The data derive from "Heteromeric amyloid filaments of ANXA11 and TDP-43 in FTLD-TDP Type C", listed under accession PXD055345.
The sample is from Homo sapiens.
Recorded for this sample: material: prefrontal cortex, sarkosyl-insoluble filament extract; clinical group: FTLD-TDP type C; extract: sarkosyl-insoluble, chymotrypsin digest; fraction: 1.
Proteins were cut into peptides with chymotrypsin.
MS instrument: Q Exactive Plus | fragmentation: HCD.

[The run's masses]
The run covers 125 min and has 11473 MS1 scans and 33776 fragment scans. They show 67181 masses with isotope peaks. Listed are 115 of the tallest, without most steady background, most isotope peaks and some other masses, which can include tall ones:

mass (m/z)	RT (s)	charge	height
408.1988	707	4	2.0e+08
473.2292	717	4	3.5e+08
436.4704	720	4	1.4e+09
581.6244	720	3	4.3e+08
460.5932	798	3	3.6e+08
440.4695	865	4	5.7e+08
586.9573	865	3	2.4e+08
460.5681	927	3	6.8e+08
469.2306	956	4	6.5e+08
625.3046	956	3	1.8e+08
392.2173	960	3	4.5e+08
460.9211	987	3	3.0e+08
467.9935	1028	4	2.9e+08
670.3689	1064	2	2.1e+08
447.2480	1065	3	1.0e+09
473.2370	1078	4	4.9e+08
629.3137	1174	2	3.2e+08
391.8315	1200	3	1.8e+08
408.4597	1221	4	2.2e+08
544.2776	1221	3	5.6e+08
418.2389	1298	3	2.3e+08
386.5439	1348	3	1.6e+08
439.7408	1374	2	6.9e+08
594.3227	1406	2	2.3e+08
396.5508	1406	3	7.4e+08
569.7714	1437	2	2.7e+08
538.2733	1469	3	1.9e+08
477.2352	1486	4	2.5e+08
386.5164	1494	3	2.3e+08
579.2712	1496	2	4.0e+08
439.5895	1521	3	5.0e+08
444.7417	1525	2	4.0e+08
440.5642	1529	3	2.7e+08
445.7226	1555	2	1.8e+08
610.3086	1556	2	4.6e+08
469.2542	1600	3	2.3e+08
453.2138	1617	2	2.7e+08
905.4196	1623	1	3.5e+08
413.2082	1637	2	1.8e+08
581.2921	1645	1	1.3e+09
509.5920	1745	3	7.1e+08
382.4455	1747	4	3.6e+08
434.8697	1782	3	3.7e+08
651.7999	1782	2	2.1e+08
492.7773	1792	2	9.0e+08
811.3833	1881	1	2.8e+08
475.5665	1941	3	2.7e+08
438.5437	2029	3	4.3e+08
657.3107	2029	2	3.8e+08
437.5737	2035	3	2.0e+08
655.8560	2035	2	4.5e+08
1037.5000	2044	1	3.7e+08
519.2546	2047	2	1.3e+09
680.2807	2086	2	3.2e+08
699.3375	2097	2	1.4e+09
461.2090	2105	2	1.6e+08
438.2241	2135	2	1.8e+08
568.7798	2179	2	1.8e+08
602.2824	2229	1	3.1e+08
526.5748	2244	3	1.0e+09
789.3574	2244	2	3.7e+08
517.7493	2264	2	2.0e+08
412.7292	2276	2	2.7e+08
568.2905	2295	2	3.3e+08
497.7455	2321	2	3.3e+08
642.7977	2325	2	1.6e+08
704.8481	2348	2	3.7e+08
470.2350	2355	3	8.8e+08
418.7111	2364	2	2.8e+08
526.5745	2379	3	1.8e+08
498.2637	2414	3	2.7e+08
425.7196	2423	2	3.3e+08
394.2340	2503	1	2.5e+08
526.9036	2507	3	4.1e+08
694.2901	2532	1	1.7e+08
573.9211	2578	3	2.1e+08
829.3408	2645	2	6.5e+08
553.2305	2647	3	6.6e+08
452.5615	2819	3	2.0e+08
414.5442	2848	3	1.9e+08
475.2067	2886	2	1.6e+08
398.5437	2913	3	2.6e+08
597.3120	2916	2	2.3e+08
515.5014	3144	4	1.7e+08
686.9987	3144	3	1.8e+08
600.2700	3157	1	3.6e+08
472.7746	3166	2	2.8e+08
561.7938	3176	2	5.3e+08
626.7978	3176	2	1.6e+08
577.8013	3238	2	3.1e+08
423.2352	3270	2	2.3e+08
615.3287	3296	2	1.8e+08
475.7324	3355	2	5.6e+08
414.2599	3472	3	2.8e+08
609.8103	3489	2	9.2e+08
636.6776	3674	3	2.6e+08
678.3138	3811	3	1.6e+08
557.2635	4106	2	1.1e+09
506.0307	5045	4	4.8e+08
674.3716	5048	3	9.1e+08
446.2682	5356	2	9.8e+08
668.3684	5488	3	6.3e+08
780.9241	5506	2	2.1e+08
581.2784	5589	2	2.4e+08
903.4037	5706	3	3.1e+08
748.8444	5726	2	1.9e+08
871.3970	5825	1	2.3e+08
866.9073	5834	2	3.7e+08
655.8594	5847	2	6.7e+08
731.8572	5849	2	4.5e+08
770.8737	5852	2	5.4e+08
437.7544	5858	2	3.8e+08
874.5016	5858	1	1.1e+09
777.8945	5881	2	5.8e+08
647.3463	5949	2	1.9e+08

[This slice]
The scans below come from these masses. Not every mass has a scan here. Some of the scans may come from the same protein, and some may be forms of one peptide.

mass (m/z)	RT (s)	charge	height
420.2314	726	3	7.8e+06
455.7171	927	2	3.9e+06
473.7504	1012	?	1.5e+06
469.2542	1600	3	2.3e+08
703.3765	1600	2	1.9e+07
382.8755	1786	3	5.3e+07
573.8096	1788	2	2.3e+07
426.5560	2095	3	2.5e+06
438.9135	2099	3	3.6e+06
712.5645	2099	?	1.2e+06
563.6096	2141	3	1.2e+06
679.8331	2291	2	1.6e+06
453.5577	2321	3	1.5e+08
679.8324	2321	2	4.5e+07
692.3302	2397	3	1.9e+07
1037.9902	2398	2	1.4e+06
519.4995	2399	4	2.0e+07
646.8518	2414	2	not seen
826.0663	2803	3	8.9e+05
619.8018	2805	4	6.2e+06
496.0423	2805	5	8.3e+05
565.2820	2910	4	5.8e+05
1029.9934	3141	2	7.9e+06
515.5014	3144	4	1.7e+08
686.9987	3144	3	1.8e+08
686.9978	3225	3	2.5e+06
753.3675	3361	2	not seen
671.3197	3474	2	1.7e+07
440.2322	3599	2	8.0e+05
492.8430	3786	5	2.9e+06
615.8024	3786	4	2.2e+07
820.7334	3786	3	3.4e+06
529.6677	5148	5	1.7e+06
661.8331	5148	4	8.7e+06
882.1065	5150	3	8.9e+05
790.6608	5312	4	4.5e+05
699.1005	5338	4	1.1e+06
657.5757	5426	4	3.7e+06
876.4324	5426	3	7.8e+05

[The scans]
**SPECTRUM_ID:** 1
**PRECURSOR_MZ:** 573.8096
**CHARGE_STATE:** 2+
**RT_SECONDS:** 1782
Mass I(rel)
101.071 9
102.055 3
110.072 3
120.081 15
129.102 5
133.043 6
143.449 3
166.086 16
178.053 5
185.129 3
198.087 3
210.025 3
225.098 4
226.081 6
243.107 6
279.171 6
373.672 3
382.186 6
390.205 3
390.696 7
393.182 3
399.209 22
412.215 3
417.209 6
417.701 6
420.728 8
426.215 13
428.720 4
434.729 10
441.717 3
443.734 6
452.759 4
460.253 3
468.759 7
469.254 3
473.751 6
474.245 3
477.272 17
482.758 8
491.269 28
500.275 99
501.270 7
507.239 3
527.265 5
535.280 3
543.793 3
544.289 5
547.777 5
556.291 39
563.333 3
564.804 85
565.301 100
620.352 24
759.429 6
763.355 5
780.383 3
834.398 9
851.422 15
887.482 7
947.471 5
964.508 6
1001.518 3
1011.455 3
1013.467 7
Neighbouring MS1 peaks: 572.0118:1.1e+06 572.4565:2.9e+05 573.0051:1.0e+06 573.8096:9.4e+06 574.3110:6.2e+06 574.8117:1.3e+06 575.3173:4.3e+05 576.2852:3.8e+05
Peak annotations:
- 101.07: a1
- 120.08: immonium F
- 166.09: y1
- 185.13: internal AL
- 225.10: b2-18
- 226.08: b2-17
- 243.11: b2
- 279.17: y2
- 390.21: b7-18(2+)
- 390.70: b7-17(2+)
- 399.21: b7(2+)
- 426.22: b8-17(2+)
- 434.73: b8(2+)
- 452.76: y8(2+)
- 482.76: b9-17(2+)
- 491.27: b9(2+)
- 501.27: y9-17(2+)
- 527.27: b4
- 563.33: y5
- 564.80: p-18(2+)
- 565.30: p-17(2+)
- 620.35: y6
- 759.43: y7-17
- 780.38: b7-17
- 851.42: b8-17
- 887.48: y8-17
- 964.51: b9-17
- 1001.52: y9-17
Candidates, best first: {"QNQRGGRALF": "99%"}
From: Ferritin light chain (FTL, P02792)

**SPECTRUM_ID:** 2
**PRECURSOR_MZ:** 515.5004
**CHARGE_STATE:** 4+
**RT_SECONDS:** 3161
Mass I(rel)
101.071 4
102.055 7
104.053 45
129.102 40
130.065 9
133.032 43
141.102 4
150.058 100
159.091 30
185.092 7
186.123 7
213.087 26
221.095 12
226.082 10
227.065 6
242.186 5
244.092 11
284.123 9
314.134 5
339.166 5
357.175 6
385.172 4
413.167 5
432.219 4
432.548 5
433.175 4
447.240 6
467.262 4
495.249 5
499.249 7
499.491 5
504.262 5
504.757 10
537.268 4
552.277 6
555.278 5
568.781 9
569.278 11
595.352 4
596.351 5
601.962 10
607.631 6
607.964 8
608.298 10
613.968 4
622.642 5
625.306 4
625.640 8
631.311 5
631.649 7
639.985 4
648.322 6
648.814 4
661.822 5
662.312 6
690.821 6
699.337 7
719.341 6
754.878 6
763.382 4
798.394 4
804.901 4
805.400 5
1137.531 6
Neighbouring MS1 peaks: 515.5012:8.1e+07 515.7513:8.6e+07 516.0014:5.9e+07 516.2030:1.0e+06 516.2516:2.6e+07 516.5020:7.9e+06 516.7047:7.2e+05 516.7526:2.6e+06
Peak annotations:
- 101.07: a1
- 102.06: immonium E
- 104.05: immonium M
- 150.06: y1
- 159.09: immonium W
- 185.09: internal PD-28
- 186.12: internal GK
- 213.09: internal PD
- 221.10: y2
- 226.08: b2-18
- 227.07: b2-17
- 242.19: internal IK
- 244.09: b2
- 284.12: internal PDA
- 314.13: internal TPD
- 339.17: b3-18
- 357.18: b3
- 385.17: internal TPDA
- 413.17: internal PAED
- 433.18: y4
- 447.24: b8-17(2+)
- 467.26: b4-18
- 504.26: b9-18(2+)
- 504.76: b9-17(2+)
- 568.78: b10-18(2+)
- 569.28: b10-17(2+)
- 595.35: b5-18
- 661.82: b11-18(2+)
- 662.31: y6
- 690.82: b12-17(2+)
- 699.34: b12(2+)
- 719.34: y7
- 754.88: b13-17(2+)
- 763.38: b13(2+)
- 804.90: b14-18(2+)
- 805.40: b14-17(2+)
- 1137.53: b10-17
Candidates, best first: {"QDIKKPAEDEWGKTPDAM": "90%"}
From: Ferritin light chain (FTL, P02792)

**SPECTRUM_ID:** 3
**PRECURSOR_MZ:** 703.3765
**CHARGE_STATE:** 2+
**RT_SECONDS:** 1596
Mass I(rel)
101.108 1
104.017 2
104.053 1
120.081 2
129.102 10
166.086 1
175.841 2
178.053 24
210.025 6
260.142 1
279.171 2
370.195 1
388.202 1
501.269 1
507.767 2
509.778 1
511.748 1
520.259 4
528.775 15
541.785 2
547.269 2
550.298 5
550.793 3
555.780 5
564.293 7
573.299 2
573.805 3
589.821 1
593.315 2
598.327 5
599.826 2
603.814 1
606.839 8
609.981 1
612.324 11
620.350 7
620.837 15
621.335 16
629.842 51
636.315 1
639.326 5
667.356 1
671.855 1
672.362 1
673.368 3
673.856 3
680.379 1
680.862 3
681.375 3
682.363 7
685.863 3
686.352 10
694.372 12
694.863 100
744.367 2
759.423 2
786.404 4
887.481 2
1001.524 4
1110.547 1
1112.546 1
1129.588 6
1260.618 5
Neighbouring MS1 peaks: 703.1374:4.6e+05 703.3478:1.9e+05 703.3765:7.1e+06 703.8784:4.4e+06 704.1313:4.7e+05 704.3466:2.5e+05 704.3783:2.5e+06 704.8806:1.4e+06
Against scan 1, the neutral mass is about 259.13 Da heavier. Recurring here: that scan's y1, y2 and y6. Moved by the same mass, divided by the ion's charge: scan 1's b4 to 786.40 (b6 here), b7(2+) to 528.78 (b9(2+) here), b8(2+) to 564.29 (b10(2+) here), b9(2+) to 620.84 (b11(2+) here).
Peak annotations:
- 101.11: a1
- 104.05: immonium M
- 120.08: immonium F
- 166.09: y1
- 260.14: b2
- 279.17: y2
- 370.20: b3-18
- 388.20: b3
- 501.27: y9-17(2+)
- 509.78: y9(2+)
- 520.26: b9-17(2+)
- 528.78: b9(2+)
- 555.78: b10-17(2+)
- 564.29: b10(2+)
- 573.81: y10(2+)
- 612.32: b11-17(2+)
- 620.35: y6
- 620.84: b11(2+)
- 621.34: b11(2+) M+1
- 639.33: y11(2+)
- 694.37: p-18(2+)
- 694.86: p-17(2+)
- 759.42: y7-17
- 786.40: b6
- 887.48: y8-17
- 1001.52: y9-17
- 1110.55: b10-17
- 1129.59: y10-17
- 1260.62: y11-17
Candidates, best first: {"KMQNQRGGRALF": "99%"}
From: Ferritin light chain (FTL, P02792)

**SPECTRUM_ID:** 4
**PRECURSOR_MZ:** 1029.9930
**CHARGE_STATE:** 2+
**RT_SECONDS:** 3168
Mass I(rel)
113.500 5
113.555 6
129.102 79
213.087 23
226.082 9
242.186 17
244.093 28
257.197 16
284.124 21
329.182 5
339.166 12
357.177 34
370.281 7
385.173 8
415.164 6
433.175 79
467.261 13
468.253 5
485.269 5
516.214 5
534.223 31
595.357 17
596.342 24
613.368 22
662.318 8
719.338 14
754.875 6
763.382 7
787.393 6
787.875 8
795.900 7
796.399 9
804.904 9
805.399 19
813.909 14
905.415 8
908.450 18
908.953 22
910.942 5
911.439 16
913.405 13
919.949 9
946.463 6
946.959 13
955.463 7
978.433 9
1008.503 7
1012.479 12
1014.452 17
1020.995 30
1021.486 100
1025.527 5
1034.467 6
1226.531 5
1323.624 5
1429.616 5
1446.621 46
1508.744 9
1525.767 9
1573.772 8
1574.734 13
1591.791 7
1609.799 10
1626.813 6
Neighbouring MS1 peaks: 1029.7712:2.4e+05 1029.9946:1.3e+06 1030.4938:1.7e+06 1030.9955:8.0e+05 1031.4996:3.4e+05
The same neutral mass as scan 2, in a different charge state and at about the same time. Recurring here: scan 2's b2, b3, b13(2+), y4, y6 and y7.
Peak annotations:
- 213.09: internal PD
- 226.08: b2-18
- 242.19: internal IK
- 244.09: b2
- 257.20: internal KK
- 284.12: internal PDA
- 329.18: a3
- 339.17: b3-18
- 357.18: b3
- 370.28: internal IKK
- 385.17: internal TPDA
- 415.16: y4-18
- 433.18: y4
- 467.26: b4-18
- 485.27: b4
- 516.21: y5-18
- 534.22: y5
- 595.36: b5-18
- 596.34: b5-17
- 613.37: b5
- 662.32: y6
- 719.34: y7
- 754.88: b13-17(2+)
- 763.38: b13(2+)
- 804.90: b14-18(2+)
- 805.40: b14-17(2+)
- 813.91: b14(2+)
- 905.42: y8
- 908.45: y16(2+)
- 908.95: y16(2+) M+1
- 910.94: b16-18(2+)
- 911.44: b16-17(2+)
- 919.95: b16(2+)
- 946.46: b17-18(2+)
- 946.96: b17-17(2+)
- 955.46: b17(2+)
- 1008.50: b9-17
- 1021.00: p-18(2+)
- 1021.49: p-17(2+)
- 1025.53: b9
- 1034.47: y9
- 1323.62: b11-17
- 1446.62: y13
- 1508.74: b13-17
- 1525.77: b13
- 1609.80: b14-17
- 1626.81: b14
Candidates, best first: {"QDIKKPAEDEWGKTPDAM": "99%"}
From: Ferritin light chain (FTL, P02792)

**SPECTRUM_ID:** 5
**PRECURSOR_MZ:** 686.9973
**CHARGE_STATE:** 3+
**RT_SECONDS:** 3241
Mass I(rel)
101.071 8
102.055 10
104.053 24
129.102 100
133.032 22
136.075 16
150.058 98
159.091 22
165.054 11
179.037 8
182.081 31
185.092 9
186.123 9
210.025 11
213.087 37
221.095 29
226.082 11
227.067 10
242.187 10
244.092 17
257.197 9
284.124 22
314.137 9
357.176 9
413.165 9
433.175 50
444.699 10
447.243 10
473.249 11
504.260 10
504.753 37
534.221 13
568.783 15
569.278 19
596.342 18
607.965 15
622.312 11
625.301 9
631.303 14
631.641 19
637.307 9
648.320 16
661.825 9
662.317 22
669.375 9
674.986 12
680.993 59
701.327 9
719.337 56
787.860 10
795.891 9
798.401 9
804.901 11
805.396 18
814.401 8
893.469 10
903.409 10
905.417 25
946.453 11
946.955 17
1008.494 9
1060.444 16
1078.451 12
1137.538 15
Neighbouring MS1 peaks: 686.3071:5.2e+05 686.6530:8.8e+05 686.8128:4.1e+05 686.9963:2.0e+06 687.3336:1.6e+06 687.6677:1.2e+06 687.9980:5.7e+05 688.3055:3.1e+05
Same neutral mass as scan 4, in a different charge state. Shared peaks include scan 4's b2, b3, y4, y5, y6, y7 and y8.
Peak annotations:
- 101.07: a1
- 102.06: immonium E
- 104.05: immonium M
- 150.06: y1
- 159.09: immonium W
- 185.09: internal PD-28
- 186.12: internal GK
- 213.09: internal PD
- 221.10: y2
- 226.08: b2-18
- 227.07: b2-17
- 242.19: internal IK
- 244.09: b2
- 257.20: internal KK
- 284.12: internal PDA
- 314.14: internal TPD
- 357.18: b3
- 413.17: internal PAED
- 433.18: y4
- 444.70: y8-17(2+)
- 447.24: b8-17(2+)
- 473.25: internal WGKT
- 504.26: b9-18(2+)
- 504.75: b9-17(2+)
- 534.22: y5
- 568.78: b10-18(2+)
- 569.28: b10-17(2+)
- 596.34: b5-17
- 661.83: b11-18(2+)
- 662.32: y6
- 680.99: p-18(3+)
- 701.33: y7-18
- 719.34: y7
- 787.86: y14(2+)
- 804.90: b14-18(2+)
- 805.40: b14-17(2+)
- 893.47: b8-17
- 905.42: y8
- 946.45: b17-18(2+)
- 946.96: b17-17(2+)
- 1008.49: b9-17
- 1137.54: b10-17
Candidates, best first: {"QDIKKPAEDEWGKTPDAM": "99%"}
From: Ferritin light chain (FTL, P02792)

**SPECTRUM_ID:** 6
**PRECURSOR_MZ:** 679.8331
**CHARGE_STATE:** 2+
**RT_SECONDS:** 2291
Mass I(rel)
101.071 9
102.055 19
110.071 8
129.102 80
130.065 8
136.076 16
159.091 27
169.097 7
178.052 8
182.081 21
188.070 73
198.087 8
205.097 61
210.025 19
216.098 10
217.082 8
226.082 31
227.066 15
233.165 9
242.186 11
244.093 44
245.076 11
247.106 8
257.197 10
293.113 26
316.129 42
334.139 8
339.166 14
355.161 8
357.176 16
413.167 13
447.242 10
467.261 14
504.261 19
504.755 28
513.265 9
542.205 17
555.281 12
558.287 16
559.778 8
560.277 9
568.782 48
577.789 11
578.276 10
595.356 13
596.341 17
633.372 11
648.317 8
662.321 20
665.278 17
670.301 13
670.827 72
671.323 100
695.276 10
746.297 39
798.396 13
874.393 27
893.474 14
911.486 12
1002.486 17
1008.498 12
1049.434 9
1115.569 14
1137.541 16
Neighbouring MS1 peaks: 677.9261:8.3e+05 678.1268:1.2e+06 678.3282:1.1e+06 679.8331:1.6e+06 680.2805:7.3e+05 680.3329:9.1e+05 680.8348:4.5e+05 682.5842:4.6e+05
Relative to scan 5, the neutral mass is about 700.32 Da lighter. Shared peaks include that scan's b2 and b3. Shifted by that mass: that scan's y8 to 205.10 (y1 here).
Peak annotations:
- 101.07: a1
- 102.06: immonium E
- 159.09: immonium W
- 169.10: internal PA
- 205.10: y1
- 216.10: a2
- 217.08: internal ED-28
- 226.08: b2-18
- 227.07: b2-17
- 242.19: internal IK
- 244.09: b2
- 245.08: internal ED
- 257.20: internal KK
- 316.13: y2-18
- 334.14: y2
- 339.17: b3-18
- 357.18: b3
- 413.17: internal PAED
- 447.24: b8-17(2+)
- 467.26: b4-18
- 504.26: b9-18(2+)
- 504.76: b9-17(2+)
- 513.27: b9(2+)
- 542.21: internal PAEDE
- 558.29: y9(2+)
- 568.78: b10-18(2+)
- 577.79: b10(2+)
- 595.36: b5-18
- 596.34: b5-17
- 670.83: p-18(2+)
- 671.32: p-17(2+)
- 746.30: y6
- 874.39: y7
- 893.47: b8-17
- 1002.49: y8
- 1008.50: b9-17
- 1115.57: y9
- 1137.54: b10-17
Candidates, best first: {"QDIKKPAEDEW": "99%"}
From: Ferritin light chain (FTL, P02792)

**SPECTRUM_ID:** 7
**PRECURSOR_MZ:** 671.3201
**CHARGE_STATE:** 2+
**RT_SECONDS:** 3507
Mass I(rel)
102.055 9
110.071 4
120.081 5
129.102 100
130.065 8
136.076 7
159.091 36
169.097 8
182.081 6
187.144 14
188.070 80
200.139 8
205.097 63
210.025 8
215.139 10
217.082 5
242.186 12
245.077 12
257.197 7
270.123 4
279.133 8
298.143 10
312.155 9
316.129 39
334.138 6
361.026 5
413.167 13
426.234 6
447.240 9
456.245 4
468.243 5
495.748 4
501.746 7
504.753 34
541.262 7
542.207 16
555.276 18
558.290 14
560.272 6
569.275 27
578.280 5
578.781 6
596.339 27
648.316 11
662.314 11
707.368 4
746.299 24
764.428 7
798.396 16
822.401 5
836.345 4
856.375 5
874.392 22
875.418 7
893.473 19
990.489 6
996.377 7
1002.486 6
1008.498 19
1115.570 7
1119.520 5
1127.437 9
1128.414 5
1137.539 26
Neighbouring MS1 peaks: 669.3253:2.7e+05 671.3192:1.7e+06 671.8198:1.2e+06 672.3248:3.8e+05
Relative to scan 6, the neutral mass is about 17.03 Da lighter. Shared peaks include that scan's y1, y2, y6, y7, y8, y9 and y9(2+). Moved by the same mass, divided by the ion's charge: scan 6's b9(2+) to 504.75, b10(2+) to 569.28.
Peak annotations:
- 102.06: immonium E
- 159.09: immonium W
- 169.10: internal PA
- 205.10: y1
- 217.08: internal ED-28
- 242.19: internal IK
- 245.08: internal ED
- 257.20: internal KK
- 312.16: a3
- 316.13: y2-18
- 334.14: y2
- 413.17: internal PAED
- 426.23: internal KPAE
- 447.24: b8(2+)
- 468.24: b4
- 495.75: b9-18(2+)
- 501.75: y8(2+)
- 504.75: b9(2+)
- 542.21: internal PAEDE
- 558.29: y9(2+)
- 560.27: b10-18(2+)
- 569.28: b10(2+)
- 596.34: b5
- 662.31: p-18(2+)
- 746.30: y6
- 764.43: b7
- 856.38: y7-18
- 874.39: y7
- 893.47: b8
- 990.49: b9-18
- 1002.49: y8
- 1008.50: b9
- 1115.57: y9
- 1119.52: b10-18
- 1137.54: b10
Candidates, best first: {"(-17.03)-QDIKKPAEDEW": "99%"}
From: Ferritin light chain (FTL, P02792)

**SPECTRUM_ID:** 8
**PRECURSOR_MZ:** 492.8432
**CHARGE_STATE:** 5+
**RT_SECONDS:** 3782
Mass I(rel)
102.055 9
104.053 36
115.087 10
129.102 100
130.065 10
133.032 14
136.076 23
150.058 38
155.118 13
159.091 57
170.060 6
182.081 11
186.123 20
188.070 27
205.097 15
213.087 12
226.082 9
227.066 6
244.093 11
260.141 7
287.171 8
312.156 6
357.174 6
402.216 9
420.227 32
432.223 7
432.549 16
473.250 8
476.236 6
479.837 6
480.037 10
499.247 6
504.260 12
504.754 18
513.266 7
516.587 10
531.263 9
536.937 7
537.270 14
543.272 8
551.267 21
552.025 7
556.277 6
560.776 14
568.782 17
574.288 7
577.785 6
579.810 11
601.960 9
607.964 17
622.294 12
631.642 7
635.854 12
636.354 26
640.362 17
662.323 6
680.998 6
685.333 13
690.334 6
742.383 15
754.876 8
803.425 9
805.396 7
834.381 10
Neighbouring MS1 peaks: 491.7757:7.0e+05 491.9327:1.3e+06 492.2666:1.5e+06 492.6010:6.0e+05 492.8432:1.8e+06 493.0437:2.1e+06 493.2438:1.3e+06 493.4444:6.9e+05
Against scan 2, the neutral mass is about 401.21 Da heavier. The peaks in common include scan 2's b2, b3 and y1. Shifted by that mass: scan 2's y4 to 834.38 (y8 here).
Peak annotations:
- 102.06: immonium E
- 104.05: immonium M
- 150.06: y1
- 159.09: immonium W
- 226.08: b2-18
- 227.07: b2-17
- 244.09: b2
- 287.17: internal GKT
- 357.17: b3
- 402.22: y4-18
- 420.23: y4
- 473.25: internal WGKT
- 504.26: b9-18(2+)
- 504.75: b9-17(2+)
- 513.27: b9(2+)
- 551.27: y5
- 560.78: y11(2+)
- 568.78: b10-18(2+)
- 577.79: b10(2+)
- 681.00: b18(3+)
- 690.33: b12-18(2+)
- 754.88: b13-17(2+)
- 805.40: b14-17(2+)
- 834.38: y8
Candidates, best first: {"QDIKKPAEDEWGKTPDAMKAAM": "90%"}
From: Ferritin light chain (FTL, P02792)

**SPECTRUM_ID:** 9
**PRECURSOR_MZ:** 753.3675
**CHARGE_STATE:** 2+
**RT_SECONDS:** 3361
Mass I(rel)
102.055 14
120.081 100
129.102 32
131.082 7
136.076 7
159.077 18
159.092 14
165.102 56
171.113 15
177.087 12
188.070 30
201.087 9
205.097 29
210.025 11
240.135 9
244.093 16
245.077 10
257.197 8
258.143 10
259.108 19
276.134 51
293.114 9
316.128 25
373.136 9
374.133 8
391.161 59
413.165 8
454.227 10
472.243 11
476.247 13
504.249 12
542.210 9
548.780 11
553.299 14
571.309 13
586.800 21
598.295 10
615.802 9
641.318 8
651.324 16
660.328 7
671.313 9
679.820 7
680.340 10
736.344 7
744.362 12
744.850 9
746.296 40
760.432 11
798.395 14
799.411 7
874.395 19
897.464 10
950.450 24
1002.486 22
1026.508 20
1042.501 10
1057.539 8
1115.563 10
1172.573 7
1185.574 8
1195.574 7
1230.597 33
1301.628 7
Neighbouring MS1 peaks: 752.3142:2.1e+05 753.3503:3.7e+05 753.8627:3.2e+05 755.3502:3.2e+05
Against scan 6, this peptide measures about 147.07 Da heavier. The peaks in common include that scan's y1, y6, y7, y8 and y9. Shifted by that mass, divided by the ion's charge: that scan's b2 to 391.16 (b3 here), b3 to 504.25 (b4 here), b9(2+) to 586.80 (b10(2+) here), b10(2+) to 651.32 (b11(2+) here).
Peak annotations:
- 102.06: immonium E
- 120.08: immonium F
- 159.09: immonium W
- 201.09: internal AE
- 205.10: y1
- 244.09: internal QD
- 245.08: internal ED
- 257.20: internal KK
- 259.11: b2-17
- 276.13: b2
- 316.13: y2-18
- 374.13: b3-17
- 391.16: b3
- 413.17: internal PAED
- 476.25: a4
- 504.25: b4
- 542.21: internal PAEDE
- 586.80: b10(2+)
- 615.80: y10(2+)
- 651.32: b11(2+)
- 671.31: y11-17(2+)
- 744.36: p-18(2+)
- 744.85: p-17(2+)
- 746.30: y6
- 760.43: b6
- 874.40: y7
- 1002.49: y8
- 1115.56: y9
- 1230.60: y10
- 1301.63: b11
Candidates, best first: {"FQDIKKPAEDEW": "99%"}
From: Ferritin light chain (FTL, P02792)

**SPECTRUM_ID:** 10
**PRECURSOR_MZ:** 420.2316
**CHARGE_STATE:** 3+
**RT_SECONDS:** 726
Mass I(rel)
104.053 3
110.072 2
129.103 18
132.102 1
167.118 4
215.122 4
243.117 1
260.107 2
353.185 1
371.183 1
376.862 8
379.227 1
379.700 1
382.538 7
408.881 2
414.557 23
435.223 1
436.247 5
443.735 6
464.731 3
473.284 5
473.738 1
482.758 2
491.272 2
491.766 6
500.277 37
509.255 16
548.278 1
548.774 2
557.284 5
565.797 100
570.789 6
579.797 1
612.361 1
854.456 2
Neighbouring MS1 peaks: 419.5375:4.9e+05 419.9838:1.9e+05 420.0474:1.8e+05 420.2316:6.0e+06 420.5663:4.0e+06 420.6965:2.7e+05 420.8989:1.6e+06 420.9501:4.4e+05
Relative to scan 3, this peptide measures about 147.07 Da lighter. Shifted by that mass, divided by the ion's charge: that scan's y2 to 132.10 (y1 here), y6 to 473.28 (y5 here), y9(2+) to 436.25 (y8(2+) here), y10(2+) to 500.28 (y9(2+) here), y11(2+) to 565.80 (y10(2+) here).
Peak annotations:
- 104.05: immonium M
- 132.10: y1
- 243.12: b2-17
- 260.11: internal MQ
- 379.23: y7(2+)
- 414.56: p-17(3+)
- 436.25: y8(2+)
- 473.28: y5
- 491.77: y9-17(2+)
- 500.28: y9(2+)
- 557.28: y10-17(2+)
- 565.80: y10(2+)
- 612.36: y6-17
- 854.46: y8-17
Candidates, best first: {"KMQNQRGGRAL": "99%"}
From: Ferritin light chain (FTL, P02792)

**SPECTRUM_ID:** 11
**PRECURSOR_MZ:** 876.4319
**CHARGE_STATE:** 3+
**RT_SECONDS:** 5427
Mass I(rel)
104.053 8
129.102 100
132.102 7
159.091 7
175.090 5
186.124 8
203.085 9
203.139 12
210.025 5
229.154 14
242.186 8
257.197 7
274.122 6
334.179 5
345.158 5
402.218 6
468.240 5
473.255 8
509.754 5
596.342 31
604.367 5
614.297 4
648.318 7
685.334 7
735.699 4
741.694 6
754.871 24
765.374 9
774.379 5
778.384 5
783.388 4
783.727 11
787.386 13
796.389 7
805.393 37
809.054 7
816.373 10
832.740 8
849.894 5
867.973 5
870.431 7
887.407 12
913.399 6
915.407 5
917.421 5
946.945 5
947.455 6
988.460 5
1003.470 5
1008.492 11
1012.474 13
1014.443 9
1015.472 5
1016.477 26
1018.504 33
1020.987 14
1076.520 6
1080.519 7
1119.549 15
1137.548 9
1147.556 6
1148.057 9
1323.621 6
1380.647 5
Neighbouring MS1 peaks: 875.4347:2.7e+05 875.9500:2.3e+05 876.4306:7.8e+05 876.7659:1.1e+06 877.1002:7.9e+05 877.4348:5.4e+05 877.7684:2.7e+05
Against scan 7, the neutral mass is about 1285.65 Da heavier. Shared peaks include that scan's b4, b5, b9 and b10. Moved by the same mass, divided by the ion's charge: that scan's b9(2+) to 1147.56 (b21(2+) here).
Peak annotations:
- 104.05: immonium M
- 132.10: y1
- 159.09: immonium W
- 175.09: internal AM-28
- 186.12: internal GK
- 203.09: internal AM
- 203.14: y2
- 242.19: internal IK
- 257.20: internal KK
- 274.12: internal AAM
- 334.18: y3
- 345.16: internal AAMA
- 402.22: internal AMKA
- 468.24: b4
- 509.75: y10(2+)
- 596.34: b5
- 614.30: internal PDAMKA
- 754.87: b13(2+)
- 796.39: b14-18(2+)
- 805.39: b14(2+)
- 870.43: p-18(3+)
- 946.95: b17(2+)
- 947.46: b17(2+) M+1
- 1003.47: b18-18(2+)
- 1008.49: b9
- 1012.47: b18(2+)
- 1016.48: y19(2+)
- 1018.50: y10
- 1076.52: b19(2+)
- 1080.52: y20(2+)
- 1119.55: y11
- 1137.55: b10
- 1147.56: b21(2+)
- 1148.06: b21(2+) M+1
- 1323.62: b11
- 1380.65: b12
Candidates, best first: {"(-17.03)-QDIKKPAEDEWGKTPDAMKAAMAL": "99%"}
From: Ferritin light chain (FTL, P02792)

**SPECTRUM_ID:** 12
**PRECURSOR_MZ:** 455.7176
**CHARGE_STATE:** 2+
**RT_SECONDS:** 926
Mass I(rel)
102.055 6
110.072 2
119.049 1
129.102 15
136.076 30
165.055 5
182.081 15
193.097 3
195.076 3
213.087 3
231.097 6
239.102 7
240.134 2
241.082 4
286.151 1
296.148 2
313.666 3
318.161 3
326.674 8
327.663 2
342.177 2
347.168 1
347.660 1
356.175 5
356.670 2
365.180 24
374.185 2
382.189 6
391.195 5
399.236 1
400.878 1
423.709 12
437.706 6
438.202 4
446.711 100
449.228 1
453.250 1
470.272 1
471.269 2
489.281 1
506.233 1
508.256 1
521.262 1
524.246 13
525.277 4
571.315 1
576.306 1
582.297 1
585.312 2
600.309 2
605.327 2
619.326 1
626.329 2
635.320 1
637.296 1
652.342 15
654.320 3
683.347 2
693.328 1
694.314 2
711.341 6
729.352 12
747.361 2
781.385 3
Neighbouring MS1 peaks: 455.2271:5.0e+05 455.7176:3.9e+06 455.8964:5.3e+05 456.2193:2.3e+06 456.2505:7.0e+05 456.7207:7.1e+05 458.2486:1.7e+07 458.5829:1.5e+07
Peak annotations:
- 102.06: a1
- 136.08: immonium Y
- 182.08: y1
- 231.10: a2
- 239.10: y2
- 241.08: b2-18
- 286.15: internal RE
- 318.16: y5-17(2+)
- 326.67: y5(2+)
- 327.66: b5-18(2+)
- 356.18: b6-18(2+)
- 356.67: b6-17(2+)
- 365.18: b6(2+)
- 382.19: y6-18(2+)
- 391.20: y6(2+)
- 446.71: p-18(2+)
- 471.27: internal KREG
- 506.23: y4-18
- 524.25: y4
- 525.28: b4-18
- 635.32: y5-17
- 652.34: y5
- 654.32: b5-18
- 711.34: b6-18
- 729.35: b6
- 781.39: y6
Candidates, best first: {"EEKREGY": "99%"}
From: Ferritin light chain (FTL, P02792)

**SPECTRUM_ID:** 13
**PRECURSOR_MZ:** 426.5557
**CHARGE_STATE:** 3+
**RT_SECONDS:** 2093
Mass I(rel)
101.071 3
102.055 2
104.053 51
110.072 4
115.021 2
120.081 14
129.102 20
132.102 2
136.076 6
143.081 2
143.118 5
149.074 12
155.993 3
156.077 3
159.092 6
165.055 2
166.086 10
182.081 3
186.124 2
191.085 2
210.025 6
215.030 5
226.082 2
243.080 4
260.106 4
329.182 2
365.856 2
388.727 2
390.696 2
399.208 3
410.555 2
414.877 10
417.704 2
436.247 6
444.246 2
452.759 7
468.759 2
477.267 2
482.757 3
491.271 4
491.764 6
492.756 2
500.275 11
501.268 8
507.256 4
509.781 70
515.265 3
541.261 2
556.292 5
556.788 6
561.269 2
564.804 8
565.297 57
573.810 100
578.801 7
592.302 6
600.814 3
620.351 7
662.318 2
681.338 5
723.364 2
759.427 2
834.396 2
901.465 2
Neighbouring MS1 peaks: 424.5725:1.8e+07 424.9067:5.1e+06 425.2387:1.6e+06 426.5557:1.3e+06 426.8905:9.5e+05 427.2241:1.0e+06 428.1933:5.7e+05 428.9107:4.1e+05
Compared with scan 3, this peptide measures about 128.09 Da lighter. Shared peaks include that scan's y1, y6, y9(2+) and y10(2+). Shifted by that mass, divided by the ion's charge: scan 3's b3 to 260.11 (b2 here), b11(2+) to 556.79 (b10(2+) here).
Peak annotations:
- 101.07: immonium Q
- 104.05: immonium M
- 120.08: immonium F
- 166.09: y1
- 243.08: b2-17
- 260.11: b2
- 388.73: y7(2+)
- 399.21: internal NQR
- 444.25: y8-17(2+)
- 452.76: y8(2+)
- 501.27: y9-17(2+)
- 509.78: y9(2+)
- 556.79: b10(2+)
- 565.30: y10-17(2+)
- 573.81: y10(2+)
- 620.35: y6
- 759.43: y7-17
Candidates, best first: {"MQNQRGGRALF": "99%"}
From: Ferritin light chain (FTL, P02792)

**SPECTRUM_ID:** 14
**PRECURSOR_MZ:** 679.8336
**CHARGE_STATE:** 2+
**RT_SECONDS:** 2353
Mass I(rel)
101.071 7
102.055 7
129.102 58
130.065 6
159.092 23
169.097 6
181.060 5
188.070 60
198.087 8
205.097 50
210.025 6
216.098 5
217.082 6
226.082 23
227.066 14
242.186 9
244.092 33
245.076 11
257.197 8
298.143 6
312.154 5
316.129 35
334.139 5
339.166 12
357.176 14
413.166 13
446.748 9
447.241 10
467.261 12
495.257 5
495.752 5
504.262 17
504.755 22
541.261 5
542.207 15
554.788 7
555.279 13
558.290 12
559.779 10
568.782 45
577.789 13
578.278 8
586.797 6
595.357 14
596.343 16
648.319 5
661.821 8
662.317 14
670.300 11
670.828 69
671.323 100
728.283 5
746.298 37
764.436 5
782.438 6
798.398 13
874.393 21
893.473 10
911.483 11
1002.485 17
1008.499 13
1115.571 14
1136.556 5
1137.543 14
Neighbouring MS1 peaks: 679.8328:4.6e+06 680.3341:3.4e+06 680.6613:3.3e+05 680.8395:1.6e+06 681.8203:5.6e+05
The same precursor as scan 6. The peaks in common include that scan's b10(2+), y1, y2, y6, y7, y8, y9 and y9(2+).
Peak annotations:
- 101.07: a1
- 102.06: immonium E
- 159.09: immonium W
- 169.10: internal PA
- 205.10: y1
- 216.10: a2
- 217.08: internal ED-28
- 226.08: b2-18
- 227.07: b2-17
- 242.19: internal IK
- 244.09: b2
- 245.08: internal ED
- 257.20: internal KK
- 316.13: y2-18
- 334.14: y2
- 339.17: b3-18
- 357.18: b3
- 413.17: internal PAED
- 446.75: b8-18(2+)
- 447.24: b8-17(2+)
- 467.26: b4-18
- 504.26: b9-18(2+)
- 504.76: b9-17(2+)
- 542.21: internal PAEDE
- 558.29: y9(2+)
- 568.78: b10-18(2+)
- 577.79: b10(2+)
- 595.36: b5-18
- 596.34: b5-17
- 670.83: p-18(2+)
- 671.32: p-17(2+)
- 728.28: y6-18
- 746.30: y6
- 764.44: b7-17
- 874.39: y7
- 893.47: b8-17
- 1002.49: y8
- 1008.50: b9-17
- 1115.57: y9
- 1136.56: b10-18
- 1137.54: b10-17
Candidates, best first: {"QDIKKPAEDEW": "99%"}
From: Ferritin light chain (FTL, P02792)

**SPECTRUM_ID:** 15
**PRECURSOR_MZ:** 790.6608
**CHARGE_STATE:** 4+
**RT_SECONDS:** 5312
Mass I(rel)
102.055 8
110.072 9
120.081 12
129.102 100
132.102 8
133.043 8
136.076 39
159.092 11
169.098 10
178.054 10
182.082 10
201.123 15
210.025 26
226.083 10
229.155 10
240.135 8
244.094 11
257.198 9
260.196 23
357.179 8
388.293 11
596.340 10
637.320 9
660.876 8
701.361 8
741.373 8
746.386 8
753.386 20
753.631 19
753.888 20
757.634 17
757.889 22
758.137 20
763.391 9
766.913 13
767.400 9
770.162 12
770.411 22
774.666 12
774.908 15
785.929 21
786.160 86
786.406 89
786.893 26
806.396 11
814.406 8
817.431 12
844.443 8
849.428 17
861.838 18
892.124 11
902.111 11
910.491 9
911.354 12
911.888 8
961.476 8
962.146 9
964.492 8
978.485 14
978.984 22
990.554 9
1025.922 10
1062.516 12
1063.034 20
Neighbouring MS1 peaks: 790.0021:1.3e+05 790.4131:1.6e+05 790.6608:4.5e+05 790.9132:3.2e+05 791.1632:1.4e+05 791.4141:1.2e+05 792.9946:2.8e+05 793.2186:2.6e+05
Peak annotations:
- 102.06: immonium E
- 132.10: y1
- 159.09: immonium W
- 226.08: b2-18
- 244.09: b2
- 260.20: y2
- 357.18: b3
- 388.29: y3
- 596.34: b5-17
- 637.32: b17(3+)
- 660.88: y12(2+)
- 763.39: b13(2+)
- 766.91: y14(2+)
- 786.16: p-17(4+)
- 786.41: p-17(4+) M+1
- 817.43: y15(2+)
- 849.43: y23(3+)
- 892.12: y24(3+)
- 910.49: b8
- 990.55: y9
Candidates, best first: {"QDIKKPAEDEWGKTPDAMKAAM(+15.99)ALEKKL at M+1": "80%", "QDIKKPAEDEWGKTPDAM(+15.99)KAAMALEKKL at M+1": "10%"}
From: Ferritin light chain (FTL, P02792)

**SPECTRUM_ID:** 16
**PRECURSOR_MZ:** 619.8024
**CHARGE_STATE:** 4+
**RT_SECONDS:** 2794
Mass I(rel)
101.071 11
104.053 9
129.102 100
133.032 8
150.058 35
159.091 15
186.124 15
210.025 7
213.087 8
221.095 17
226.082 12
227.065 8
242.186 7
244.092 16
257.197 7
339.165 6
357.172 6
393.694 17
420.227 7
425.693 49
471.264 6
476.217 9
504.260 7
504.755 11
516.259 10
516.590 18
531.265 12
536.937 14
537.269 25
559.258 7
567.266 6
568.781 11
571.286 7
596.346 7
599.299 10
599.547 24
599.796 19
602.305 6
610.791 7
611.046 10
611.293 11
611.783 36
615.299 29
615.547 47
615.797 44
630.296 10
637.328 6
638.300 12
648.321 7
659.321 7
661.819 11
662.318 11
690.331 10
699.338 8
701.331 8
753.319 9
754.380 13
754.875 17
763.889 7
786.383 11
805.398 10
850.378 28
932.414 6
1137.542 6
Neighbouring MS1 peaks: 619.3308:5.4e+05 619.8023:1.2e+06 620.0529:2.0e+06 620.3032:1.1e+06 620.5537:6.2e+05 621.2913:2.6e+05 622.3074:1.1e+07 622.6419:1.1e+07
Relative to scan 8, the neutral mass is about 16.00 Da heavier. Shared peaks include scan 8's b2, y1 and y4. Shifted by that mass, divided by the ion's charge: that scan's y5 to 567.27, y8 to 850.38, y11(2+) to 568.78.
Peak annotations:
- 101.07: a1
- 104.05: immonium M
- 150.06: y1
- 159.09: immonium W
- 186.12: internal GK
- 213.09: internal PD
- 221.10: y2
- 226.08: b2-18
- 227.07: b2-17
- 242.19: internal IK
- 244.09: b2
- 257.20: internal KK
- 339.17: b3-18
- 393.69: y8-64(2+)
- 420.23: y4
- 425.69: y8(2+)
- 476.22: y9(2+)
- 504.26: b9-18(2+)
- 504.76: b9-17(2+)
- 531.27: y10-18(2+)
- 559.26: internal PDAM(+15.99)K
- 567.27: y5
- 568.78: y11(2+)
- 615.30: p-18(4+)
- 615.55: p-17(4+)
- 615.80: p-17(4+) M+1
- 638.30: y6
- 661.82: y12(2+)
- 662.32: b11-17(2+)
- 690.33: b12-18(2+)
- 699.34: b12(2+)
- 753.32: y7
- 754.38: b13-18(2+)
- 754.88: b13-17(2+)
- 786.38: y8-64
- 805.40: b14-17(2+)
- 850.38: y8
- 932.41: y17(2+)
- 1137.54: b10-17
Candidates, best first: {"QDIKKPAEDEWGKTPDAM(+15.99)KAAM": "99%"}
From: Ferritin light chain (FTL, P02792)

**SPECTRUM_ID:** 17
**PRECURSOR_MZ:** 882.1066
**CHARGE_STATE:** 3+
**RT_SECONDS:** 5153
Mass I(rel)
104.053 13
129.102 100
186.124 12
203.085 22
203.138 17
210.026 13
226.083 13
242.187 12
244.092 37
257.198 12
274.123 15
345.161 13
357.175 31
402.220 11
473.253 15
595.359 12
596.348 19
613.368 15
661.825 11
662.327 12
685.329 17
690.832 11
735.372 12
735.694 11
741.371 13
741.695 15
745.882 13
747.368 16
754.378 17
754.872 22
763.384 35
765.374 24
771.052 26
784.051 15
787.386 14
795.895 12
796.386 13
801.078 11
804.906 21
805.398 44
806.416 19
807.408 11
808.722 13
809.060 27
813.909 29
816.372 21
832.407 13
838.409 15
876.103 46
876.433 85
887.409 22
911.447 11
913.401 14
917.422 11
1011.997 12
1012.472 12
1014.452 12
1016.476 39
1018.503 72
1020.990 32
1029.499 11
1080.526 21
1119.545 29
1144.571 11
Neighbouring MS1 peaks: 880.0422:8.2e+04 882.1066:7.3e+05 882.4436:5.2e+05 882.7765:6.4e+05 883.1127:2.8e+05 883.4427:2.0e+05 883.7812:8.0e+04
Compared with scan 11, this peptide measures about 17.02 Da heavier. Shared peaks include scan 11's y2, y10, y11, y19(2+) and y20(2+). Moved by the same mass, divided by the ion's charge: that scan's b5 to 613.37, b13(2+) to 763.38, b14(2+) to 813.91, b18(2+) to 1020.99.
Peak annotations:
- 104.05: immonium M
- 186.12: internal GK
- 203.09: internal AM
- 203.14: y2
- 226.08: b2-18
- 242.19: internal IK
- 244.09: b2
- 257.20: internal KK
- 274.12: internal AAM
- 357.18: b3
- 473.25: internal WGKT
- 595.36: b5-18
- 613.37: b5
- 661.83: b11-18(2+)
- 662.33: b11-18(2+) M+1
- 690.83: b12-17(2+)
- 745.88: y14(2+)
- 754.38: b13-18(2+)
- 754.87: b13-17(2+)
- 763.38: b13(2+)
- 801.08: y22(3+)
- 804.91: b14-18(2+)
- 805.40: b14-17(2+)
- 806.42: y8
- 813.91: b14(2+)
- 876.10: p-18(3+)
- 876.43: p-17(3+)
- 1012.47: b18-17(2+)
- 1016.48: y19(2+)
- 1018.50: y10
- 1020.99: b18(2+)
- 1080.53: y20(2+)
- 1119.55: y11
- 1144.57: y21(2+)
Candidates, best first: {"QDIKKPAEDEWGKTPDAMKAAMAL": "90%"}
From: Ferritin light chain (FTL, P02792)

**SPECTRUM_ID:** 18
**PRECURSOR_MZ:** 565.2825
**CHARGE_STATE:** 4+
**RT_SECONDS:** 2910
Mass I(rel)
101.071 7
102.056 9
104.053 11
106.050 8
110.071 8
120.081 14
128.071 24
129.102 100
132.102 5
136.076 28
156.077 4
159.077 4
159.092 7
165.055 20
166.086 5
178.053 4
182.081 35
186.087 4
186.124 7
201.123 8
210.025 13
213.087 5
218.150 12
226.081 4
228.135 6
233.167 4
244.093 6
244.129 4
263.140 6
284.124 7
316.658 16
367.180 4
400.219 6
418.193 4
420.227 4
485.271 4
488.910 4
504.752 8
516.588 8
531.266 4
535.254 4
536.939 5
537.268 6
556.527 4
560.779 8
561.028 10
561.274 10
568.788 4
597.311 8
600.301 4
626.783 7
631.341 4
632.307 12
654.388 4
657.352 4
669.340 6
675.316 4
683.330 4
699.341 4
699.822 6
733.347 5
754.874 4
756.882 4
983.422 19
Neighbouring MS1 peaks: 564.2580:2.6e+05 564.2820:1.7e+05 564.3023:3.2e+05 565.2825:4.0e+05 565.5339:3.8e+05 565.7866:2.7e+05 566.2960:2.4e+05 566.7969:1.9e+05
Against scan 2, this peptide measures about 199.13 Da heavier. Recurring here: that scan's b2 and b12(2+). Moved by the same mass: that scan's y2 to 420.23 (y4 here), y4 to 632.31 (y6 here).
Peak annotations:
- 101.07: a1
- 102.06: immonium E
- 104.05: immonium M
- 159.09: immonium W
- 201.12: y2-17
- 218.15: y2
- 226.08: b2-18
- 244.09: b2
- 284.12: internal PDA
- 316.66: y6(2+)
- 367.18: y7(2+)
- 420.23: y4
- 485.27: b4
- 504.75: b9-17(2+)
- 535.25: y5
- 560.78: p-18(4+)
- 561.03: p-17(4+)
- 561.27: p-17(4+) M+1
- 568.79: b10-18(2+)
- 632.31: y6
- 699.34: b12(2+)
- 733.35: y7
- 754.87: b13-17(2+)
Candidates, best first: {"QDIKKPAEDEWGKTPDAMKA": "90%"}
From: Ferritin light chain (FTL, P02792)

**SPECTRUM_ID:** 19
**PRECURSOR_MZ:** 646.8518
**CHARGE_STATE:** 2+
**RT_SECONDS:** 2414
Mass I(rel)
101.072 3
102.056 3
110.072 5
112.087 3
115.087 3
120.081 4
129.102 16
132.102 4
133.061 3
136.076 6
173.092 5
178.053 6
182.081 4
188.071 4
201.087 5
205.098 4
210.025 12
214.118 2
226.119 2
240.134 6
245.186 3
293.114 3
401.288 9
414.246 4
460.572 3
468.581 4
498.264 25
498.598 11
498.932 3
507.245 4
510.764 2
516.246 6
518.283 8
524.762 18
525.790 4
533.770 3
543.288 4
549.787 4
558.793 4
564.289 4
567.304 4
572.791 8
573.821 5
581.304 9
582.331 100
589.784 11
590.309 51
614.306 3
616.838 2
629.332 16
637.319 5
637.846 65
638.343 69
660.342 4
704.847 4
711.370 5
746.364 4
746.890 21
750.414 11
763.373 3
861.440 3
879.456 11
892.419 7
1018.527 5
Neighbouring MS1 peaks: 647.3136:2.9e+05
Peak annotations:
- 102.06: a1
- 112.09: immonium R-17
- 132.10: y1
- 136.08: immonium Y
- 240.13: b2-18
- 245.19: y2
- 293.11: internal YE
- 401.29: y3
- 414.25: b3
- 516.25: b8-17(2+)
- 518.28: y8(2+)
- 524.76: b8(2+)
- 543.29: b4
- 572.79: b9-17(2+)
- 573.82: y9-17(2+)
- 581.30: b9(2+)
- 582.33: y9(2+)
- 637.85: p-18(2+)
- 638.34: p-17(2+)
- 750.41: y6
- 763.37: b6
- 861.44: y7-18
- 879.46: y7
- 892.42: b7
- 1018.53: y8-17
Candidates, best first: {"EKREGYERLL": "99%"}
From: Ferritin light chain (FTL, P02792)

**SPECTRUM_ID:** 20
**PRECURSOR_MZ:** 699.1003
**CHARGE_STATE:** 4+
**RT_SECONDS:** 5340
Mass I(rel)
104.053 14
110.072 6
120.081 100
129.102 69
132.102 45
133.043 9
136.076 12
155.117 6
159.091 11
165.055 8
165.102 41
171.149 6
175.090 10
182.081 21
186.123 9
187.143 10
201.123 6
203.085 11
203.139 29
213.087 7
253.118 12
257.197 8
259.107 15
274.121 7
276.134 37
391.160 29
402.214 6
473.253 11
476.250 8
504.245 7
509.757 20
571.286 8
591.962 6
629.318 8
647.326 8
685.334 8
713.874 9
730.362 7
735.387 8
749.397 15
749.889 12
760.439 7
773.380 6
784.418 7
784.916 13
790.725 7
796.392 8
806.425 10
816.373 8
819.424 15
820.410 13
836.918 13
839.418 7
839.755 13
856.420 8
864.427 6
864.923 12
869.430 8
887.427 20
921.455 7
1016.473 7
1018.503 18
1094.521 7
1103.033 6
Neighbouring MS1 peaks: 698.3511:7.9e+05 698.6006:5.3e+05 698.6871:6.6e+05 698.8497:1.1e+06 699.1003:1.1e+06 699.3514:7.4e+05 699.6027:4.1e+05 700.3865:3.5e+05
Peak annotations:
- 104.05: immonium M
- 120.08: immonium F
- 132.10: y1
- 159.09: immonium W
- 175.09: internal AM-28
- 186.12: internal GK
- 203.09: internal AM
- 203.14: y2
- 213.09: internal PD
- 257.20: internal KK
- 259.11: b2-17
- 274.12: internal AAM
- 276.13: b2
- 391.16: b3
- 402.21: internal AMKA
- 473.25: internal WGKT
- 476.25: y5
- 504.25: b4
- 509.76: y10(2+)
- 591.96: b15(3+)
- 735.39: y7
- 760.44: b6
- 796.39: b21(3+)
- 806.43: y8
- 836.92: b14(2+)
- 839.42: y23(3+)
- 839.76: y23(3+) M+1
- 921.46: y9
- 1016.47: y19(2+)
- 1018.50: y10
- 1094.52: b19(2+)
Candidates, best first: {"FQDIKKPAEDEWGKTPDAMKAAMAL at M+2": "99%"}
From: Ferritin light chain (FTL, P02792)

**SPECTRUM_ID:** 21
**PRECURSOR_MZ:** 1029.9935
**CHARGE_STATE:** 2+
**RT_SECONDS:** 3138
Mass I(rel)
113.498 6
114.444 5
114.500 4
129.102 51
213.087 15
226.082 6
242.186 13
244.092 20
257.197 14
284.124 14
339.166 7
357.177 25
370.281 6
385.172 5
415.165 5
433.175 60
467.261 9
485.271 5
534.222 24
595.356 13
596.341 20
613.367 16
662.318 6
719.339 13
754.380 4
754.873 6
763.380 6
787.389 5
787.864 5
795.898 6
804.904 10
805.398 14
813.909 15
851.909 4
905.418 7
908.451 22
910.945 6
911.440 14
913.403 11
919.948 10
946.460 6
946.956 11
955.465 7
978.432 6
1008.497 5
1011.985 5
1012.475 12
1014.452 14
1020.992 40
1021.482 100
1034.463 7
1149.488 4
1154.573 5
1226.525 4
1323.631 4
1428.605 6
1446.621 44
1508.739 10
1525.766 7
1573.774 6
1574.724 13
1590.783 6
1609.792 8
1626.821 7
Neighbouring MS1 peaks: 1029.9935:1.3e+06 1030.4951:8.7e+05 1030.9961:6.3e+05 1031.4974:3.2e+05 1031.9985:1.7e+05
The same neutral mass as scan 2, at another charge and at about the same time. The peaks in common include scan 2's b2, b3, b13(2+), y4, y6 and y7.
Peak annotations:
- 213.09: internal PD
- 226.08: b2-18
- 242.19: internal IK
- 244.09: b2
- 257.20: internal KK
- 284.12: internal PDA
- 339.17: b3-18
- 357.18: b3
- 370.28: internal IKK
- 385.17: internal TPDA
- 415.17: y4-18
- 433.18: y4
- 467.26: b4-18
- 485.27: b4
- 534.22: y5
- 595.36: b5-18
- 596.34: b5-17
- 613.37: b5
- 662.32: y6
- 719.34: y7
- 754.38: b13-18(2+)
- 754.87: b13-17(2+)
- 763.38: b13(2+)
- 787.86: y14(2+)
- 804.90: b14-18(2+)
- 805.40: b14-17(2+)
- 813.91: b14(2+)
- 851.91: y15(2+)
- 905.42: y8
- 908.45: y16(2+)
- 910.95: b16-18(2+)
- 911.44: b16-17(2+)
- 919.95: b16(2+)
- 946.46: b17-18(2+)
- 946.96: b17-17(2+)
- 955.47: b17(2+)
- 1008.50: b9-17
- 1020.99: p-18(2+)
- 1021.48: p-17(2+)
- 1034.46: y9
- 1149.49: y10
- 1154.57: b10
- 1323.63: b11-17
- 1428.61: y13-18
- 1446.62: y13
- 1508.74: b13-17
- 1525.77: b13
- 1574.72: y14
- 1609.79: b14-17
- 1626.82: b14
Candidates, best first: {"QDIKKPAEDEWGKTPDAM": "99%"}
From: Ferritin light chain (FTL, P02792)

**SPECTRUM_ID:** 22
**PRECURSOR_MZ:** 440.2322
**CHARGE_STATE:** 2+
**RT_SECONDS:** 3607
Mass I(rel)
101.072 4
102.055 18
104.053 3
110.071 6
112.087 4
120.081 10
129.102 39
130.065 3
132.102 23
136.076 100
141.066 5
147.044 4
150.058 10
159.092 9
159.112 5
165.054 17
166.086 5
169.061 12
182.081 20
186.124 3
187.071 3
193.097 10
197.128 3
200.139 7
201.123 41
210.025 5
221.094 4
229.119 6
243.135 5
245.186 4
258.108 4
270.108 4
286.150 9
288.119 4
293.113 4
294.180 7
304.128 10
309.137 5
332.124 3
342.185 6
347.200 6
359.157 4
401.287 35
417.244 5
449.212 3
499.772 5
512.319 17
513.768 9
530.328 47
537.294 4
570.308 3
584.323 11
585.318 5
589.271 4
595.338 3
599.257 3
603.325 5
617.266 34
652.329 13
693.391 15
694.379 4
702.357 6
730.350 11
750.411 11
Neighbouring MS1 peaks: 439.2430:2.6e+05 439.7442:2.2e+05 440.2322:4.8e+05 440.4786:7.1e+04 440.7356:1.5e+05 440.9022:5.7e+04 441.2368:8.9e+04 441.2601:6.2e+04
Compared with scan 19, the neutral mass is about 413.24 Da lighter. The peaks in common include scan 19's y1, y2, y3 and y6.
Peak annotations:
- 102.06: a1
- 112.09: immonium R-17
- 132.10: y1
- 136.08: immonium Y
- 169.06: b2-18
- 187.07: b2
- 245.19: y2
- 286.15: internal ER
- 293.11: internal YE
- 309.14: b5-18(2+)
- 332.12: b3-18
- 347.20: y5(2+)
- 401.29: y3
- 449.21: internal YER
- 512.32: y4-18
- 530.33: y4
- 617.27: b5-18
- 693.39: y5
- 730.35: b6-18
- 750.41: y6
Candidates, best first: {"EGYERLL": "99%"}
From: Ferritin light chain (FTL, P02792)

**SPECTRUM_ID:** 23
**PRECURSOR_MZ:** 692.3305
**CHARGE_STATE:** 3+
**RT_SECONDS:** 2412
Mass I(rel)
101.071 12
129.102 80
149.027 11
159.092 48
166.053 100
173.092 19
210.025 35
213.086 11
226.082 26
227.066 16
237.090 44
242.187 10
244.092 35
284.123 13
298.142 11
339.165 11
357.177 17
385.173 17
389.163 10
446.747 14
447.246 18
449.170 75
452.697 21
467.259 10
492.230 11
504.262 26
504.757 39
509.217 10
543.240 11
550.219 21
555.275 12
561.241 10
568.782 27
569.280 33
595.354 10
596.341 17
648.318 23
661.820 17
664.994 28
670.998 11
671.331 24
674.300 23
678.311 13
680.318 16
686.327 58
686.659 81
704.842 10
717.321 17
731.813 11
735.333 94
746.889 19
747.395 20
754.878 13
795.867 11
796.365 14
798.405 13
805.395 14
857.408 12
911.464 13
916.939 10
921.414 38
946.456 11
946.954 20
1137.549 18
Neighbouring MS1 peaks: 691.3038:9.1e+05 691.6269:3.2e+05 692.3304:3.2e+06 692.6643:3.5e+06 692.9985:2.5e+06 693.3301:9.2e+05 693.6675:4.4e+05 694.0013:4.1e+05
Against scan 2, this peptide measures about 16.00 Da heavier. The peaks in common include that scan's b2 and b3. Shifted by that mass: that scan's y1 to 166.05, y2 to 237.09, y4 to 449.17, y6 to 678.31, y7 to 735.33.
Peak annotations:
- 101.07: a1
- 159.09: immonium W
- 166.05: y1
- 173.09: y2-64
- 213.09: internal PD
- 226.08: b2-18
- 227.07: b2-17
- 237.09: y2
- 242.19: internal IK
- 244.09: b2
- 284.12: internal PDA
- 298.14: internal PAE
- 339.17: b3-18
- 357.18: b3
- 385.17: y4-64
- 446.75: b8-18(2+)
- 449.17: y4
- 452.70: y8-17(2+)
- 467.26: b4-18
- 504.26: b9-18(2+)
- 504.76: b9-17(2+)
- 550.22: y5
- 568.78: b10-18(2+)
- 569.28: b10-17(2+)
- 595.35: b5-18
- 596.34: b5-17
- 661.82: b11-18(2+)
- 671.00: p-64(3+)
- 671.33: y7-64
- 678.31: y6
- 686.33: p-18(3+)
- 686.66: p-17(3+)
- 717.32: y7-18
- 731.81: y13(2+)
- 735.33: y7
- 754.88: b13-17(2+)
- 805.40: b14-17(2+)
- 921.41: y8
- 946.46: b17-18(2+)
- 946.95: b17-17(2+)
- 1137.55: b10-17
Candidates, best first: {"QDIKKPAEDEWGKTPDAM(+15.99)": "99%"}
From: Ferritin light chain (FTL, P02792)

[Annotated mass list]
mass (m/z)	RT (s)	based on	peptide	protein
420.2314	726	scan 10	KMQNQRGGRAL	FTL
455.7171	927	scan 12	EEKREGY	FTL
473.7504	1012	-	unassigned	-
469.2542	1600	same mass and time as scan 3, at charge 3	KMQNQRGGRALF	FTL
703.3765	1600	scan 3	KMQNQRGGRALF	FTL
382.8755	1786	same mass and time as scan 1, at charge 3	QNQRGGRALF	FTL
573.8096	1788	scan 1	QNQRGGRALF	FTL
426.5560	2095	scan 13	MQNQRGGRALF	FTL
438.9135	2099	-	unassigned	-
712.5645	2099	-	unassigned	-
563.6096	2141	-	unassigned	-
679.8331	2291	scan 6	QDIKKPAEDEW	FTL
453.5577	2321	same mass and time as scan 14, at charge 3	QDIKKPAEDEW	FTL
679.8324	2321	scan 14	QDIKKPAEDEW	FTL
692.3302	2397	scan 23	QDIKKPAEDEWGKTPDAM(+15.99)	FTL
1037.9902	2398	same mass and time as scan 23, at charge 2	QDIKKPAEDEWGKTPDAM(+15.99)	FTL
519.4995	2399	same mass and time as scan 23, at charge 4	QDIKKPAEDEWGKTPDAM(+15.99)	FTL
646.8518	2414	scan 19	EKREGYERLL	FTL
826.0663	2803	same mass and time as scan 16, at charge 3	QDIKKPAEDEWGKTPDAM(+15.99)KAAM	FTL
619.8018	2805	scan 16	QDIKKPAEDEWGKTPDAM(+15.99)KAAM	FTL
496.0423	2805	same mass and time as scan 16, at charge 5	QDIKKPAEDEWGKTPDAM(+15.99)KAAM	FTL
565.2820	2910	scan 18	QDIKKPAEDEWGKTPDAMKA	FTL
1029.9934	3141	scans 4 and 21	QDIKKPAEDEWGKTPDAM	FTL
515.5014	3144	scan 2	QDIKKPAEDEWGKTPDAM	FTL
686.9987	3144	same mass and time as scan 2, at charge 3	QDIKKPAEDEWGKTPDAM	FTL
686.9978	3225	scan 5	QDIKKPAEDEWGKTPDAM	FTL
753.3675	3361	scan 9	FQDIKKPAEDEW	FTL
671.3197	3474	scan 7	(-17.03)-QDIKKPAEDEW	FTL
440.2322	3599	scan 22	EGYERLL	FTL
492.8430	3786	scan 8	QDIKKPAEDEWGKTPDAMKAAM	FTL
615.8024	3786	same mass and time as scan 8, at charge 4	QDIKKPAEDEWGKTPDAMKAAM	FTL
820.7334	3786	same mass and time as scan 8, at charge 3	QDIKKPAEDEWGKTPDAMKAAM	FTL
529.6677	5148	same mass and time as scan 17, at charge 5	QDIKKPAEDEWGKTPDAMKAAMAL	FTL
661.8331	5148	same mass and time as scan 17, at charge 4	QDIKKPAEDEWGKTPDAMKAAMAL	FTL
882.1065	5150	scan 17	QDIKKPAEDEWGKTPDAMKAAMAL	FTL
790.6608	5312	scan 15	QDIKKPAEDEWGKTPDAMKAAM(+15.99)ALEKKL at M+1 (site uncertain)	FTL
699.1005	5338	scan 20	FQDIKKPAEDEWGKTPDAMKAAMAL at M+2	FTL
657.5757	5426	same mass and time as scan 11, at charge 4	(-17.03)-QDIKKPAEDEWGKTPDAMKAAMAL	FTL
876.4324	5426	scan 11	(-17.03)-QDIKKPAEDEWGKTPDAMKAAMAL	FTL

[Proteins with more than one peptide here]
- Scans 1, 2, 3, 4, 5, 6, 7, 8, 9, 10, 11, 12, 13, 14, 15, 16, 17, 18, 19, 20, 21, 22 and 23: 15 peptides of Ferritin light chain (FTL, P02792). These scans cover residues 57-107 of its 175 residues.